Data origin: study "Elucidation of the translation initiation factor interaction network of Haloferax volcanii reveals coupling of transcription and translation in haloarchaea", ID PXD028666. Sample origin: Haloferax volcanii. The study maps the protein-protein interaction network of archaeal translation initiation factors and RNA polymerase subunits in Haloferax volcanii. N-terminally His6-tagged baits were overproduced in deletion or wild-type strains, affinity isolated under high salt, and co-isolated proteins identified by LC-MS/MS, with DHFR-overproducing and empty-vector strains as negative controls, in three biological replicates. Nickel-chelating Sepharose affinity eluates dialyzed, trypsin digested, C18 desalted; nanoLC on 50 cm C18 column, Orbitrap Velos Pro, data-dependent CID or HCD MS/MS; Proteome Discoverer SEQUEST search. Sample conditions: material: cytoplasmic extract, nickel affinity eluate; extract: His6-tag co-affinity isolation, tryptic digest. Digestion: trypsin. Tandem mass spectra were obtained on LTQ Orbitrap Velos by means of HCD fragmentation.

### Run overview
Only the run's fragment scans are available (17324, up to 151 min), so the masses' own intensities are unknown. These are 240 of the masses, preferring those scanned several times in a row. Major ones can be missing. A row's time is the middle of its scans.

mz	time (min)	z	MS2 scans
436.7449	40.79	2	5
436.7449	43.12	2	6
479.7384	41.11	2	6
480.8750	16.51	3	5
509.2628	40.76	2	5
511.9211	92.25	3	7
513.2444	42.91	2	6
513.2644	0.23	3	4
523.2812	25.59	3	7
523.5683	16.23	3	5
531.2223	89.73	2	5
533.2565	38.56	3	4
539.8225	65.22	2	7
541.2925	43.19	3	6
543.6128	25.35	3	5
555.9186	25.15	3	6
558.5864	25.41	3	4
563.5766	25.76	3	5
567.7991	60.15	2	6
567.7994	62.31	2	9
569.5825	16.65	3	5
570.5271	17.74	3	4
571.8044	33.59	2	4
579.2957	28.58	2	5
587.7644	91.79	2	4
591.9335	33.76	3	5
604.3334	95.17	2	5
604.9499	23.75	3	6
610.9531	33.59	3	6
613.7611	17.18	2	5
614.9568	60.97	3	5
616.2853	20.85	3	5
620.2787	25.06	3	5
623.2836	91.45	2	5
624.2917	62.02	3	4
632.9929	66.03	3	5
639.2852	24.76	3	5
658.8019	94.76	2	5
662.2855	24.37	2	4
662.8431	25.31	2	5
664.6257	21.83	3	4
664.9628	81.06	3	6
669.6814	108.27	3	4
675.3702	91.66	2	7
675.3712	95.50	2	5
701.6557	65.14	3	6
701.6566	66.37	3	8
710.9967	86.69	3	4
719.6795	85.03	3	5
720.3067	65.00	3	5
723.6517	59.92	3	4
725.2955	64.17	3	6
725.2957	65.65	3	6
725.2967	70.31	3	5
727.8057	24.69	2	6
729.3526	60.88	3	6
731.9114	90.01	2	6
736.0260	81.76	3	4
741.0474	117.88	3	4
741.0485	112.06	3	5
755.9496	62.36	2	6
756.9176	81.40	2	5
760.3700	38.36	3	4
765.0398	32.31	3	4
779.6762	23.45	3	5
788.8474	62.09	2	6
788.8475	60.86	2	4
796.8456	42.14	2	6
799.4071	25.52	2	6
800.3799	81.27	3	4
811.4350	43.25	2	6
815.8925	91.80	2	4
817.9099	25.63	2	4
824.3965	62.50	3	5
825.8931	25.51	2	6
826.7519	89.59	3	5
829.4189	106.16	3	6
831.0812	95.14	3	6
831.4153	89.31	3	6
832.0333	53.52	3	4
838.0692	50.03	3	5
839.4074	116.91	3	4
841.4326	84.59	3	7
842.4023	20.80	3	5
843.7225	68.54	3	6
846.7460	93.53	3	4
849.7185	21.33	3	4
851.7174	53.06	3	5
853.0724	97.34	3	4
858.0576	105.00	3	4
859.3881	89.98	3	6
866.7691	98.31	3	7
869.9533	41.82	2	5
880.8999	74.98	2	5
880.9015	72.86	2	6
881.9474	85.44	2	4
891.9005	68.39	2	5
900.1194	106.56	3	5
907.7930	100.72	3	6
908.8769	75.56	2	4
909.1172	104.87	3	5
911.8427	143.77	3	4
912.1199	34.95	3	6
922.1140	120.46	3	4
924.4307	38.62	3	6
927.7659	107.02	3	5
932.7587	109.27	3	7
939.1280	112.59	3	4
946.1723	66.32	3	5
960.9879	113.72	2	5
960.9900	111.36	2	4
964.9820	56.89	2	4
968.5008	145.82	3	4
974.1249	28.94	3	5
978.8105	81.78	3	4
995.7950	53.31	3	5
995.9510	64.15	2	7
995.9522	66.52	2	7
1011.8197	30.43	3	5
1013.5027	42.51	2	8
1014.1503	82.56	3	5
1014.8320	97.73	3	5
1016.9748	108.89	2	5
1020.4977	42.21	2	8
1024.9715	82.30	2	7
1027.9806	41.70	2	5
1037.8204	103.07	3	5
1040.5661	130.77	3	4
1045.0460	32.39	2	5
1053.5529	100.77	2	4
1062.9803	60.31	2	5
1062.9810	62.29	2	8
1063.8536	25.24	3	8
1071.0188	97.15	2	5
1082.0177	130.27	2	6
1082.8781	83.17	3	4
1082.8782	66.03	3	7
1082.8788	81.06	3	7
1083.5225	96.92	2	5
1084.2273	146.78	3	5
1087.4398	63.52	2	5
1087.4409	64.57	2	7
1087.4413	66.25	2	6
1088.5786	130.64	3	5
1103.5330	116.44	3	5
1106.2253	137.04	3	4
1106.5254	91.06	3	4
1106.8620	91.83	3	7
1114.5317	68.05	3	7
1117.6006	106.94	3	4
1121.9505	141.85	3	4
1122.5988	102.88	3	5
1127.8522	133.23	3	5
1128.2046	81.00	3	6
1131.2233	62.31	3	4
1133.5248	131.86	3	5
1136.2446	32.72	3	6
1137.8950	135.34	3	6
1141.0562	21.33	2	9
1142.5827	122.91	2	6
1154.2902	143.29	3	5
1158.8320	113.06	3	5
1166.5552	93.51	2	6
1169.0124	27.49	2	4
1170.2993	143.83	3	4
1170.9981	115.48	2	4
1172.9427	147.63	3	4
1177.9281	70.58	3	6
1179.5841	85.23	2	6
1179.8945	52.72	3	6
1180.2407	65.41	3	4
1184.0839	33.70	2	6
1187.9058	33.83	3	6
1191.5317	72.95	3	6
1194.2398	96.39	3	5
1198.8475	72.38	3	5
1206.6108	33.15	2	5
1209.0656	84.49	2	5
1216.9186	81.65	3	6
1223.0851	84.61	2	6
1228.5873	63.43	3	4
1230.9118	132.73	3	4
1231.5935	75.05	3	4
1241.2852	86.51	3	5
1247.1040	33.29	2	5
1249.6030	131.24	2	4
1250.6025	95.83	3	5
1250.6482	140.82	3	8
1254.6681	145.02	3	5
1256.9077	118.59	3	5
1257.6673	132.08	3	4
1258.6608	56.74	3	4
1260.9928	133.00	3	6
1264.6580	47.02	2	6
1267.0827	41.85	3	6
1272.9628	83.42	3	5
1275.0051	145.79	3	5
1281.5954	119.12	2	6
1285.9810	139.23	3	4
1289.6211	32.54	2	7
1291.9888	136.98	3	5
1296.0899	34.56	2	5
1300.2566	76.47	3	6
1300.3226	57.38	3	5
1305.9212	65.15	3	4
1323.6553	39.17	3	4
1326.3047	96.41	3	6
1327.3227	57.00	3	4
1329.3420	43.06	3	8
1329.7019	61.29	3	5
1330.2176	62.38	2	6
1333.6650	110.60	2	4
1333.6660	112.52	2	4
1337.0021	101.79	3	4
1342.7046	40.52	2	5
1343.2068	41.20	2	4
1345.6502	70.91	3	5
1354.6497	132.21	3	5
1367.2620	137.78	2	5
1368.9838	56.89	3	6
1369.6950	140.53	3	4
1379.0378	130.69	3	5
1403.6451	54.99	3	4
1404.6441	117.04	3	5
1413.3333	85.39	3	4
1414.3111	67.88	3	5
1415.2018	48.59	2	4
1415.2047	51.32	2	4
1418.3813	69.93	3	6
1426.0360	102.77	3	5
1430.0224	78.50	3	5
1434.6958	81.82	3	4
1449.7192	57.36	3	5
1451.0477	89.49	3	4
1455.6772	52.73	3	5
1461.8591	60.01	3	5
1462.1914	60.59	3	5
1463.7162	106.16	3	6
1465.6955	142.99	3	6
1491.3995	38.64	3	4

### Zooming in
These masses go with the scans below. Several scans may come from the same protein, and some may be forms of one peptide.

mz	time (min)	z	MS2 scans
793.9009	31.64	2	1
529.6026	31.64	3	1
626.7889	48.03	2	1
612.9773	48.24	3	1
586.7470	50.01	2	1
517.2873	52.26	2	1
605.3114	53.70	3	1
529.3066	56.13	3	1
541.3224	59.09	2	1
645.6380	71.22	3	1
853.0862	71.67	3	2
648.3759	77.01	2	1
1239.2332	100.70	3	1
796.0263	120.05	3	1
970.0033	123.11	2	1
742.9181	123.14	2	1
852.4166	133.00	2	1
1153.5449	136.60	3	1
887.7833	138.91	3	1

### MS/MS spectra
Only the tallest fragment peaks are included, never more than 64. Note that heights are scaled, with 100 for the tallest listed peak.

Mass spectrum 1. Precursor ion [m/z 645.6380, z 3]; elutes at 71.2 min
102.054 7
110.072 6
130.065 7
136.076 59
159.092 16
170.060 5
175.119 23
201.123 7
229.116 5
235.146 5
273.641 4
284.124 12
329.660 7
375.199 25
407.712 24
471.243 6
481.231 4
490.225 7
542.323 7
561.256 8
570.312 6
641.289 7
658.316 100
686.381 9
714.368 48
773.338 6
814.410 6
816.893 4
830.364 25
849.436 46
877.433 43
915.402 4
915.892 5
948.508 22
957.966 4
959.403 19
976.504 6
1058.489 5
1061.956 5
Shortlist: unidentified

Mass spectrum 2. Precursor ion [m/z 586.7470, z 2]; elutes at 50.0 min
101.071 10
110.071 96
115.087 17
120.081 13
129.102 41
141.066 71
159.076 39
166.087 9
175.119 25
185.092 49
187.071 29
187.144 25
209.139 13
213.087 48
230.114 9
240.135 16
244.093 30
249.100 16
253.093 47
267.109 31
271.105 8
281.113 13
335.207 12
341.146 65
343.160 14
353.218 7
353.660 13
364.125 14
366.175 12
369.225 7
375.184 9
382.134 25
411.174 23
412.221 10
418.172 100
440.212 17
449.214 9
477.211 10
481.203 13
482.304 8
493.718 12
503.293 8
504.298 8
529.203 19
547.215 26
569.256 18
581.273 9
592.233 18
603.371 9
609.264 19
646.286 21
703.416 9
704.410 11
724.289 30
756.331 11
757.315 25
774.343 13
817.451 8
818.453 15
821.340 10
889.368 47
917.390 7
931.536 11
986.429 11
Shortlist:
1. ADPDQVEHDF [99%]
From: AbrB/MazE/SpoVT family DNA-binding domain-containing protein (FQA18_13880, A0A558G8K2)
Peak assignments: immonium Q 101.071, immonium H 110.071, immonium F 120.081, a2 159.076, y1 166.087, b2 187.071, y2 281.113, PDQ internal 341.146, DQV internal 343.160, EHD-H2O internal 364.125, VEH internal 366.175, EHD internal 382.134, y3 418.172, PDQV internal 440.212, VEHD internal 481.203, y8^2+ 493.718, y4-H2O 529.203, y4 547.215, PDQVE internal 569.256, y5 646.286, y6-H2O 756.331, y6-NH3 757.315, y6 774.343, y7 889.368, y8 986.429

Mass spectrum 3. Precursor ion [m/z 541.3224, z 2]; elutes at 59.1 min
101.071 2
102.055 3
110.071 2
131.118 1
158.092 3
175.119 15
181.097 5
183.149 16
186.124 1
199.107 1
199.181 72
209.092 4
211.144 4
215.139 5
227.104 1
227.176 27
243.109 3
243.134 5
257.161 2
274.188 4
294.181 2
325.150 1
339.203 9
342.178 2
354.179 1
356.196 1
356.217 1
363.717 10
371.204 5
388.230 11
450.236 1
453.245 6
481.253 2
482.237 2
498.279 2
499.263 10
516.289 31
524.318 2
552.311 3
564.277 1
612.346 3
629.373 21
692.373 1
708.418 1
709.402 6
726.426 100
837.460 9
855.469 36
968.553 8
Shortlist:
1. LLEPIQNVR [99%]
From: Elongation factor 2 (fusA, A0A558GC71)
Peak assignments: immonium Q 101.071, immonium E 102.055, y1-NH3 158.092, y1 175.119, PI-CO internal 183.149, EP-CO internal 199.107, a2 199.181, EP-H2O internal 209.092, PI internal 211.144, LE-CO internal 215.139, EP internal 227.104, b2 227.176, QN internal 243.109, LE internal 243.134, y2-NH3 257.161, y2 274.188, PIQ internal 339.203, QNV internal 342.178, b3 356.217, y6^2+ 363.717, y3-NH3 371.204, y3 388.230, PIQN internal 453.245, y4-H2O 498.279, y4-NH3 499.263, y4 516.289, PIQNV internal 552.311, y5-NH3 612.346, y5 629.373, y6-NH3 709.402, y6 726.426, y7-H2O 837.460, y7 855.469, y8 968.553

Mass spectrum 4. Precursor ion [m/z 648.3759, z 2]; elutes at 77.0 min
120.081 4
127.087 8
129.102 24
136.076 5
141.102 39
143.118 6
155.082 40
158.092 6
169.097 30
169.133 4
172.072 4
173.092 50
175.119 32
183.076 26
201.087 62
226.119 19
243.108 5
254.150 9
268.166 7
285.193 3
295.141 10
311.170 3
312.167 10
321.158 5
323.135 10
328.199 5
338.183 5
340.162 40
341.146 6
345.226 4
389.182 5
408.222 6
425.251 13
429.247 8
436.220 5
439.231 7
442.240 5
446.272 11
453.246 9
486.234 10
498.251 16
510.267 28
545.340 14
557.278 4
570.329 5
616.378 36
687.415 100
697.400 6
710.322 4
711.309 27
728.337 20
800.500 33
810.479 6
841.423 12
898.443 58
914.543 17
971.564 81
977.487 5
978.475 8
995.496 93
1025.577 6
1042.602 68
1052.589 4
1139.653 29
Shortlist:
1. GVPAGNIAAVTGLR [99%]
From: Elongation factor 2 (fusA, A0A558GC71)
Peak assignments: a2 129.102, y1-NH3 158.092, y1 175.119, PAG internal 226.119, AGN internal 243.108, b3 254.150, VPA internal 268.166, y3-NH3 328.199, PAGN internal 340.162, y3 345.226, y4-NH3 429.247, y4 446.272, PAGNI internal 453.246, y5 545.340, y12^2+ 570.329, y6 616.378, y7 687.415, y8 800.500, y9 914.543, y10 971.564, y11-NH3 1025.577, y11 1042.602, y12 1139.653

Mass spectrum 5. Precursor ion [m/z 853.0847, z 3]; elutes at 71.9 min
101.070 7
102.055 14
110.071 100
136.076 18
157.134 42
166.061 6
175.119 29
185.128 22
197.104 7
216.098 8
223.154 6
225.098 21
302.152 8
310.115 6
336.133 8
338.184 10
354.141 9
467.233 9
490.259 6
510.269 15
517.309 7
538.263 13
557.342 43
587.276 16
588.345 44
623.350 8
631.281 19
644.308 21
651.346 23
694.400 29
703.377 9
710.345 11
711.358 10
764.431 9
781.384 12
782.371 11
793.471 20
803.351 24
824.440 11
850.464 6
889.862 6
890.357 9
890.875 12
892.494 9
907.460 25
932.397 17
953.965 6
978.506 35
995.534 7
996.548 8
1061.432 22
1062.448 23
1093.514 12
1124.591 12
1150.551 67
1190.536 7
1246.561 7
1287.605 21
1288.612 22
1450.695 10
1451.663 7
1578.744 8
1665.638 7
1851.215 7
Shortlist:
1. ALESHLLQSQYHGDAGFDAAVTAR [99%]
From: DUF8103 domain-containing protein (JK351_12105, A0A8T5CES9)
Peak assignments: immonium Q 101.070, immonium E 102.055, immonium H 110.071, immonium Y 136.076, a2 157.134, y1 175.119, b2 185.128, SH-CO internal 197.104, QS internal 216.098, SH internal 225.098, HGD internal 310.115, ESH-H2O internal 336.133, SHL internal 338.184, ESH internal 354.141, b9^2+ 490.259, a5 510.269, y5 517.309, b5 538.263, y6 588.345, a6 623.350, y13^2+ 644.308, b6 651.346, y7 703.377, b7 764.431, b14-H2O^2+ 781.384, b8 892.494, y9 907.460, y18^2+ 953.965, y10 978.506, y11 1093.514, y12 1150.551, y13 1287.605, y13 isotope 1288.612, y14 1450.695, y15 1578.744

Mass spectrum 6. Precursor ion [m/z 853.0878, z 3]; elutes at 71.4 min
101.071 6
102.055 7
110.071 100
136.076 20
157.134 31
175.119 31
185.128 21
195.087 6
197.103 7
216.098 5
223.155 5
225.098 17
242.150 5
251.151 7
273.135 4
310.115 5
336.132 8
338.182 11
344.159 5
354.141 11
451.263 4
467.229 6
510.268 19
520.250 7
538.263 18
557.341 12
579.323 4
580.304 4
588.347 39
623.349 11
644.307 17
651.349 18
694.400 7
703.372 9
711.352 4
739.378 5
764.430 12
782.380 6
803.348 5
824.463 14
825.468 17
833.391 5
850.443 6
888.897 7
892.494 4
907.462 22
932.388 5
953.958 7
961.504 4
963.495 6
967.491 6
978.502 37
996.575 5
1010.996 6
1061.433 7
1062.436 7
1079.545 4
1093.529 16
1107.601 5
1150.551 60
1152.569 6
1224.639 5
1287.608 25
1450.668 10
Same precursor as scan 5 and at about the same time. The peaks in common include scan 5's y9, y10, y11, y12, y13, y13^2+, y14 and y18^2+.
Shortlist:
1. ALESHLLQSQYHGDAGFDAAVTAR [99%]
From: DUF8103 domain-containing protein (JK351_12105, A0A8T5CES9)
Peak assignments: immonium Q 101.071, immonium E 102.055, immonium H 110.071, immonium Y 136.076, a2 157.134, y1 175.119, b2 185.128, HG internal 195.087, SH-CO internal 197.103, QS internal 216.098, HL-CO internal 223.155, SH internal 225.098, LQ internal 242.150, HL internal 251.151, HGD internal 310.115, ESH-H2O internal 336.132, SHL internal 338.182, QSQ internal 344.159, ESH internal 354.141, LESH internal 467.229, a5 510.268, b5-H2O 520.250, b5 538.263, y6 588.347, a6 623.349, y13^2+ 644.307, b6 651.349, y7 703.372, b7 764.430, y16^2+ 833.391, y8 850.443, y17-NH3^2+ 888.897, b8 892.494, y9 907.462, y18^2+ 953.958, b9-H2O 961.504, y10 978.502, y11 1093.529, y12 1150.551, y13 1287.608, y14 1450.668

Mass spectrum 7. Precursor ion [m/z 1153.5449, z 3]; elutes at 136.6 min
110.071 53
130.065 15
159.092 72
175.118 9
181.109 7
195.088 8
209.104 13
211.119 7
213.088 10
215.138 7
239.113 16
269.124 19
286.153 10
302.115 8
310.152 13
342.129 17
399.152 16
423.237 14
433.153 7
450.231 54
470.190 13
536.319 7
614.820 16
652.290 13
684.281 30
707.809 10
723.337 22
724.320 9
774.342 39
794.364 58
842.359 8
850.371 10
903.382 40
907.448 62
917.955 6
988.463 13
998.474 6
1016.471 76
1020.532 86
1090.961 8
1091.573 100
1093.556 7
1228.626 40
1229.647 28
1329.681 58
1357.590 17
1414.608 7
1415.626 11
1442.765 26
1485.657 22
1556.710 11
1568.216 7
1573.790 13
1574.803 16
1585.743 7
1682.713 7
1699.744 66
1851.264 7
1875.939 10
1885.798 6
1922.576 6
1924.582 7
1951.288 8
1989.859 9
Shortlist:
1. ERPEFDELPDEGAVDWMITHALLAASDSTSR [99%]
From: DUF8103 domain-containing protein (JK351_12105, A0A8T5CES9)
Peak assignments: immonium H 110.071, immonium W 159.092, y1 175.118, HA-CO internal 181.109, HA internal 209.104, TH-CO internal 211.119, PD internal 213.088, IT internal 215.138, TH internal 239.113, b2-NH3 269.124, b2 286.153, DW internal 302.115, THA internal 310.152, PDE internal 342.129, PDEG internal 399.152, ITHA internal 423.237, DWM internal 433.153, y4 450.231, PDEGA internal 470.190, y12^2+ 614.820, y6 652.290, b12^2+ 707.809, y7 723.337, b6 774.342, y8 794.364, b15^2+ 850.371, b7 903.382, y9 907.448, b8-H2O 998.474, b8 1016.471, y10 1020.532, y11 1091.573, y12 1228.626, y13 1329.681, b11 1357.590, b12 1414.608, y14 1442.765, b13 1485.657, y15 1573.790, y15 isotope 1574.803, b15-NH3 1682.713, b15 1699.744, b16 1885.798

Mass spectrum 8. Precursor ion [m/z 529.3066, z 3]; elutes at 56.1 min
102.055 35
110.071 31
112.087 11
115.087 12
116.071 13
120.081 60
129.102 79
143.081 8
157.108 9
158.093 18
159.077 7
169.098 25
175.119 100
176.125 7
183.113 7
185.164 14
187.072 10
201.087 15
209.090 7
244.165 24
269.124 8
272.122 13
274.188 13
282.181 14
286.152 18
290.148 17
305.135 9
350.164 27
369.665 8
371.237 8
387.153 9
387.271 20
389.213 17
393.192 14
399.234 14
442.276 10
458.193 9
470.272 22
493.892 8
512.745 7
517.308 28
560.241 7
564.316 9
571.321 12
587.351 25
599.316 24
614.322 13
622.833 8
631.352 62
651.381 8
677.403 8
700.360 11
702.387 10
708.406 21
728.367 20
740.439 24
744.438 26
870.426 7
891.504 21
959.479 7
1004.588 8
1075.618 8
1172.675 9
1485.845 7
Shortlist:
1. EGVKPALFINKVDR [99%]
From: Elongation factor 2 (fusA, A0A558GC71)
Peak assignments: a1 102.055, immonium R-NH3 112.087, immonium F 120.081, y1-H2O 157.108, y1-NH3 158.093, a2 159.077, PA internal 169.098, y1 175.119, b2 187.072, PAL internal 282.181, y2 290.148, y3 389.213, y4 517.308, b6-H2O 564.316, y5-NH3 614.322, y5 631.352, b7-H2O 677.403, y6 744.438, y7 891.504, y8 1004.588, y9 1075.618, y10 1172.675

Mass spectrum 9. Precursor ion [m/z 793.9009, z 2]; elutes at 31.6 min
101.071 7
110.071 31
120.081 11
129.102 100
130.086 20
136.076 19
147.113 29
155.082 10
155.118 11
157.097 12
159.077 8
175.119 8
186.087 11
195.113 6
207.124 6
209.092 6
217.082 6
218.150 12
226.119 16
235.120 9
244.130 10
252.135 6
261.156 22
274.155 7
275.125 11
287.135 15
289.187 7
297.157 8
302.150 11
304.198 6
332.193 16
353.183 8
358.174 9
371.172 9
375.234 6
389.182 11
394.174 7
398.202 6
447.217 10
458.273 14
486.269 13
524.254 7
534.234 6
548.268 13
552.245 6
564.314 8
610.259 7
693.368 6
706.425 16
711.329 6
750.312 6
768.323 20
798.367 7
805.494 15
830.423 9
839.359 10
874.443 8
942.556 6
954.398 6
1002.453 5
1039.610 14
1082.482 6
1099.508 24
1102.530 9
Shortlist:
1. VGVGTASNAHEAGFAAK [99%]
From: GTP cyclohydrolase III (gch3, A0A384KUS3)
Peak assignments: immonium H 110.071, immonium F 120.081, a2 129.102, y1-NH3 130.086, y1 147.113, b2 157.097, y2 218.150, y3 289.187, y6 564.314, y8 830.423, y11 1102.530
Likely co-fragmented peptide: KTGQAPGFSYTDANK (2+), giving y2 261.156, y3 332.193, y4 447.217, b5 486.269, y5 548.268, y6 711.329, y7 798.367, b9 874.443, y9 1002.453, y10 1099.508

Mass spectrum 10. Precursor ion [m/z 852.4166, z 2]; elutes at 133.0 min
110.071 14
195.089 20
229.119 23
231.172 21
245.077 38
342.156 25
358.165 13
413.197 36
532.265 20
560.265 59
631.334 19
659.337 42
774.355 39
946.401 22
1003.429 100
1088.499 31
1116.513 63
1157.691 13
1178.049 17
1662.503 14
Shortlist:
1. HGFAFVDGDGLIDELV [99%]
From: 3,4-dihydroxy-2-butanone 4-phosphate synthase (ribB, A0A6C0USU2)
Peak assignments: immonium H 110.071, b2 195.089, ID internal 229.119, y2 231.172, DE internal 245.077, b3 342.156, IDE internal 358.165, b4 413.197, a5 532.265, b5 560.265, a6 631.334, b6 659.337, b7 774.355, b9 946.401, b10 1003.429, b11 1116.513

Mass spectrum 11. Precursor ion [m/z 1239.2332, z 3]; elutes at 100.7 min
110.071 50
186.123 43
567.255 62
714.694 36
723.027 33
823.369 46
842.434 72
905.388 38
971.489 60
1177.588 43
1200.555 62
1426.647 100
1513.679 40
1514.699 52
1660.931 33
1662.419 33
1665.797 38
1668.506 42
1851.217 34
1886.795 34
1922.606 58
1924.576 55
Shortlist:
1. NVTHN[Deamidated]GSGHILHDLFWQNMSPEGGDEPEGALAER [55%]
2. N[Deamidated]VTHNGSGHILHDLFWQNMSPEGGDEPEGALAER [5%]
3. something else [40%]
From: Superoxide dismutase [Mn] 1 (sod1, Q03300) (or a close relative), if the peptide is right
Peak assignments under the best match: immonium H 110.071, a2 186.123, b5 567.255, y8 842.434, b9 905.388, y9 971.489, y12 1200.555, y14 1426.647, y15 1513.679, y18 1886.795

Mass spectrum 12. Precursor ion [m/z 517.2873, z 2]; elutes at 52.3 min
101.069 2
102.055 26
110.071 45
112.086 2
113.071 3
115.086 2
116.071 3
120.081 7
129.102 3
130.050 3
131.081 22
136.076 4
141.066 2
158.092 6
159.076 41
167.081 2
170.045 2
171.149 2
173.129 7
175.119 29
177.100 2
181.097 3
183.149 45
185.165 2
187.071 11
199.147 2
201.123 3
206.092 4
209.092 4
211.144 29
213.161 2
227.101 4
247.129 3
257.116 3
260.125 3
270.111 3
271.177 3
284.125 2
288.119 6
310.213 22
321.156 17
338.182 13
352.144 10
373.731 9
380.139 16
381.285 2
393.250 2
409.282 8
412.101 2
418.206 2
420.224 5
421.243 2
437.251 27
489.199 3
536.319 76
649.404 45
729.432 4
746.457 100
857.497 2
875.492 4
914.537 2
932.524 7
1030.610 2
Shortlist:
1. TGEPIVVYR [99%]
From: Elongation factor 2 (fusA, A0A558GC71)
Peak assignments: immonium E 102.055, immonium R-NH3 112.086, a2 131.081, immonium Y 136.076, b2-H2O 141.066, y1-NH3 158.092, b2 159.076, y1 175.119, PI-CO internal 183.149, IV-CO internal 185.165, GE internal 187.071, EP-H2O internal 209.092, PI internal 211.144, IV internal 213.161, EP internal 227.101, a3 260.125, b3-H2O 270.111, GEP internal 284.125, b3 288.119, PIV internal 310.213, y2-NH3 321.156, y2 338.182, y6^2+ 373.731, PIVV internal 409.282, y3-NH3 420.224, y3 437.251, y4 536.319, y5 649.404, y6-NH3 729.432, y6 746.457, y7 875.492, y8 932.524

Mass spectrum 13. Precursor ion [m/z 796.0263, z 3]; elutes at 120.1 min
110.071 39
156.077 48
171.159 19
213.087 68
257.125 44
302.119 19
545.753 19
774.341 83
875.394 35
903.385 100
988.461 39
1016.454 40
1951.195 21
Against scan 7, the neutral mass is about 1072.56 Da lighter. Shared peaks include scan 7's b6 and b7. Shifted by that mass: that scan's y13 to 257.125 (y2 here).
Shortlist:
1. ERPEFDELPDEGAVDWMITH [90%]
From: DUF8103 domain-containing protein (JK351_12105, A0A8T5CES9)
Peak assignments: immonium H 110.071, y1 156.077, PD internal 213.087, y2 257.125, b6 774.341, a7 875.394, b7 903.385

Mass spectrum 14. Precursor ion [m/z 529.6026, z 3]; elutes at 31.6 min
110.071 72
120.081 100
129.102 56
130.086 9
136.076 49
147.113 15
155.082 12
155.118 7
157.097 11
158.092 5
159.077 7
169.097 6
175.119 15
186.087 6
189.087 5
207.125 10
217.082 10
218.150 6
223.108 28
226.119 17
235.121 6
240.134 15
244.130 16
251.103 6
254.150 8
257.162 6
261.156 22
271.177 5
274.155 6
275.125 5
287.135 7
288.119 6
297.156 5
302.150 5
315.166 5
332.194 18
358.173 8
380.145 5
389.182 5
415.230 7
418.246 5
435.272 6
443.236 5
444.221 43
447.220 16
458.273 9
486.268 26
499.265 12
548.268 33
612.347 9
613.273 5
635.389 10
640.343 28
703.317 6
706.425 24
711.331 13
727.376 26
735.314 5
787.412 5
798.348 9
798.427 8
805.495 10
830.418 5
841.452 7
Same neutral mass as scan 9, at another charge and at about the same time. The peaks in common include that scan's b2, y1, y2 and y8.
Shortlist:
1. VGVGTASNAHEAGFAAK [90%]
From: GTP cyclohydrolase III (gch3, A0A384KUS3)
Peak assignments: immonium H 110.071, immonium F 120.081, a2 129.102, y1-NH3 130.086, y1 147.113, b2 157.097, y2 218.150, y3-H2O 271.177, GVGT internal 315.166, y4-H2O 418.246, y8 830.418

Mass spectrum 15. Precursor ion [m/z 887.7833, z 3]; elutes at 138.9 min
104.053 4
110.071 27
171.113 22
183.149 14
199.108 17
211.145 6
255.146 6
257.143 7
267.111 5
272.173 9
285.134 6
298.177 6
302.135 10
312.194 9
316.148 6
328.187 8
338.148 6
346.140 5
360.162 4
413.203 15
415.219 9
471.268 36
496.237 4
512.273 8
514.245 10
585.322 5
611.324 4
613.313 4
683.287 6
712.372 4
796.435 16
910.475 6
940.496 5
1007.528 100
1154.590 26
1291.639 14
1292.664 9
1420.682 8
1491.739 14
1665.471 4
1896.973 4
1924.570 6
Shortlist:
1. TPLSDVVLDMVAEHFPNPLDAQPR [99%]
From: Elongation factor 2 (fusA, A0A558GC71)
Peak assignments: immonium M 104.053, immonium H 110.071, a2 171.113, PL-CO internal 183.149, b2 199.108, PL internal 211.145, y2-NH3 255.146, EH internal 267.111, y2 272.173, y5-NH3^2+ 285.134, PLS internal 298.177, SDV internal 302.135, b3 312.194, LSD internal 316.148, VLD internal 328.187, AEH internal 338.148, LDM internal 360.162, PLSD internal 413.203, LSDV internal 415.219, y4 471.268, b5-H2O 496.237, PLSDV internal 512.273, b5 514.245, a6 585.322, b6 613.313, y7 796.435, y8 910.475, b9 940.496, y9 1007.528, y10 1154.590, y11 1291.639, y12 1420.682, y13 1491.739

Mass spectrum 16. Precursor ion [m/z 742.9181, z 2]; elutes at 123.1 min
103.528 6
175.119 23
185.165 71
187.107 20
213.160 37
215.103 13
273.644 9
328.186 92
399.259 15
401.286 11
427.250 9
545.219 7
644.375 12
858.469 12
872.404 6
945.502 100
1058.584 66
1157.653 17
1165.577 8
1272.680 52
Shortlist:
1. LVDVISDVNELIR [99%]
From: Elongation factor 2 (fusA, A0A558GC71)
Peak assignments: y1 175.119, a2 185.165, VD-CO internal 187.107, b2 213.160, VD internal 215.103, b3 328.186, y3 401.286, y5 644.375, y7 858.469, y8 945.502, y9 1058.584, y10 1157.653, y11 1272.680

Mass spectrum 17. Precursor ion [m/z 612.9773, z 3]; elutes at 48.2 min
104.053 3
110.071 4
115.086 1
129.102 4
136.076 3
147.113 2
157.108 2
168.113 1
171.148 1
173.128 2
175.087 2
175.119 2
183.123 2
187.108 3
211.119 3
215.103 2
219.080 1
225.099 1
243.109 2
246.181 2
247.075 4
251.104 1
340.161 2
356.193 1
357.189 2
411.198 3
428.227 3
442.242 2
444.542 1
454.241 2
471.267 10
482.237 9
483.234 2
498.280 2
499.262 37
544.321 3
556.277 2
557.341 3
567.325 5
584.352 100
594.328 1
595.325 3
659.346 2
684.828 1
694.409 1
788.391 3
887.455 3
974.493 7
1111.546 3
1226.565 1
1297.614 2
Shortlist:
1. INQLAADHSVEDLQQR [90%]
From: Sugar-specific transcriptional regulator TrmB (JK351_19115, A0A8T5CIX9)
Peak assignments: immonium H 110.071, y1-H2O 157.108, y1 175.119, b3 356.193, y4 544.321, y9^2+ 556.277, b6-NH3 594.328, y5 659.346, y12^2+ 684.828, y6 788.391, y7 887.455, y8 974.493, y9 1111.546, y10 1226.565, y11 1297.614

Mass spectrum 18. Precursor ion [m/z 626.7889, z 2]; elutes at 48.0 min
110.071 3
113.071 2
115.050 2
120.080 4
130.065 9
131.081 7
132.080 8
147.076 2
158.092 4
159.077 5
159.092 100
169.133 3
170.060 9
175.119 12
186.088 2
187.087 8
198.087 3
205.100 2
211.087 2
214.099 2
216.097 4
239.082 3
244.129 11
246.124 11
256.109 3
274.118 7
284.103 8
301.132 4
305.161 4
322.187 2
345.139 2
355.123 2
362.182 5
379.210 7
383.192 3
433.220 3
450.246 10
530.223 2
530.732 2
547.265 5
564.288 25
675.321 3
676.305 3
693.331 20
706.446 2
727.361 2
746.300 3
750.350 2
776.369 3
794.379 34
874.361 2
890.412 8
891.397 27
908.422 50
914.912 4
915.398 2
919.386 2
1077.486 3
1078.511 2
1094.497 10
Shortlist:
1. ASWNTENAGFR [99%]
From: Elongation factor 2 (fusA, A0A558GC71)
Peak assignments: immonium F 120.080, a2 131.081, y1-NH3 158.092, b2 159.077, immonium W 159.092, y1 175.119, NA internal 186.088, NT-H2O internal 198.087, NT internal 216.097, SW-CO internal 246.124, SW-H2O internal 256.109, SW internal 274.118, WN internal 301.132, y2-NH3 305.161, y2 322.187, NTE internal 345.139, y3-NH3 362.182, y3 379.210, y4-NH3 433.220, y4 450.246, y5-NH3 547.265, y5 564.288, y6-H2O 675.321, y6-NH3 676.305, y6 693.331, y7-H2O 776.369, y7 794.379, b8 874.361, y8-H2O 890.412, y8-NH3 891.397, y8 908.422, y9 1094.497

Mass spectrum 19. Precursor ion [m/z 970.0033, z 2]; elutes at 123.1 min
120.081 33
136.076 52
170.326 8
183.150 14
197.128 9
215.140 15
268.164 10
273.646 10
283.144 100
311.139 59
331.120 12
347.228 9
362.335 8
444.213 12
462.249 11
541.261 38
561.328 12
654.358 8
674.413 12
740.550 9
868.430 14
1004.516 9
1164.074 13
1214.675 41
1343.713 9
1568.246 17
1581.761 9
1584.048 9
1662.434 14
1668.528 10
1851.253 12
Shortlist:
1. FYITAEPLSQDIVDSIK [99%]
From: Elongation factor 2 (fusA, A0A558GC71)
Peak assignments: immonium F 120.081, immonium Y 136.076, IT-H2O internal 197.128, IT internal 215.140, a2 283.144, b2 311.139, y3 347.228, LSQD internal 444.213, y4 462.249, PLSQD internal 541.261, y5 561.328, y6 674.413, y9 1004.516, y11 1214.675, y12 1343.713

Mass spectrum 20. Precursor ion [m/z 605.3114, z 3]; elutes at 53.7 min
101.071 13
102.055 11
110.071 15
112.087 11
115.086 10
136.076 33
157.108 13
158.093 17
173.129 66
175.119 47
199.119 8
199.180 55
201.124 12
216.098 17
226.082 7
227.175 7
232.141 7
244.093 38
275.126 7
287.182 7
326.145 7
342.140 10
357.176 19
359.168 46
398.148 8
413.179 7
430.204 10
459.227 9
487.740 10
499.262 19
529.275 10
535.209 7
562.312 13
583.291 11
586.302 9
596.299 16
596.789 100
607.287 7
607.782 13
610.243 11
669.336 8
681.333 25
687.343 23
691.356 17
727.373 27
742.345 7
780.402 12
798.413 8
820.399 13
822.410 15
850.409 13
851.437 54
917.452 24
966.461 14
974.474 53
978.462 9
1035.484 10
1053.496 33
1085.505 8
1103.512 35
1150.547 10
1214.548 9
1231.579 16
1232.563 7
Shortlist:
1. LINELQEGPEEMQKR [99%]
From: Elongation factor 2 (fusA, A0A558GC71)
Peak assignments: immonium Q 101.071, immonium E 102.055, immonium R-NH3 112.087, y1-H2O 157.108, y1-NH3 158.093, y1 175.119, a2 199.180, b2 227.175, INE internal 357.176, y7^2+ 459.227, y8^2+ 487.740, y4 562.312, y10-H2O^2+ 607.287, y10-NH3^2+ 607.782, y5 691.356, y6 820.399, y7 917.452, y8 974.474, y9-H2O 1085.505, y9 1103.512, y10-NH3 1214.548, y10 1231.579

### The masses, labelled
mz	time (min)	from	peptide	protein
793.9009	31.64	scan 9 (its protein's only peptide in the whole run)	VGVGTASNAHEAGFAAK	gch3 (rests on one peptide)
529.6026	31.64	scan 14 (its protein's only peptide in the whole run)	VGVGTASNAHEAGFAAK	gch3 (rests on one peptide)
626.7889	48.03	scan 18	ASWNTENAGFR	fusA
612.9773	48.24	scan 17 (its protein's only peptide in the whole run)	INQLAADHSVEDLQQR	Sugar-specific transcriptional regulator TrmB (A0A8T5CIX9) (rests on one peptide)
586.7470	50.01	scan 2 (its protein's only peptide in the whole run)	ADPDQVEHDF	AbrB/MazE/SpoVT family DNA-binding domain-containing protein (A0A558G8K2) (rests on one peptide)
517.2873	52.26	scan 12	TGEPIVVYR	fusA
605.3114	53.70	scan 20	LINELQEGPEEMQKR	fusA
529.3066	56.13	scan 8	EGVKPALFINKVDR	fusA
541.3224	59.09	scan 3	LLEPIQNVR	fusA
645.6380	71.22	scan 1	not assigned	-
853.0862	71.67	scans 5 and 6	ALESHLLQSQYHGDAGFDAAVTAR	DUF8103 domain-containing protein (A0A8T5CES9)
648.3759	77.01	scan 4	GVPAGNIAAVTGLR	fusA
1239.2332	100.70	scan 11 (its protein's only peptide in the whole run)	NVTHN[Deamidated]GSGHILHDLFWQNMSPEGGDEPEGALAER (uncertain)	sod1 (or a close relative), if the peptide is right (rests on one peptide)
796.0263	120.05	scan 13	ERPEFDELPDEGAVDWMITH	DUF8103 domain-containing protein (A0A8T5CES9)
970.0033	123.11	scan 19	FYITAEPLSQDIVDSIK	fusA
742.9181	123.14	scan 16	LVDVISDVNELIR	fusA
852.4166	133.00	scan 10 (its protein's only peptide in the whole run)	HGFAFVDGDGLIDELV	ribB (rests on one peptide)
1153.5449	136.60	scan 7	ERPEFDELPDEGAVDWMITHALLAASDSTSR	DUF8103 domain-containing protein (A0A8T5CES9)
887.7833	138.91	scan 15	TPLSDVVLDMVAEHFPNPLDAQPR	fusA

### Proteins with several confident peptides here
- Scans 3, 4, 8, 12, 15, 16, 18, 19 and 20: 9 peptides of Elongation factor 2 (fusA, A0A558GC71). These scans cover residues 139-180, 241-264, 351-364, 458-466, 487-503, 620-628 and 686-696 of its 727 residues.
- Scans 5, 6, 7 and 13: 3 peptides of DUF8103 domain-containing protein (JK351_12105, A0A8T5CES9). These scans cover residues 9-63 of its 89 residues.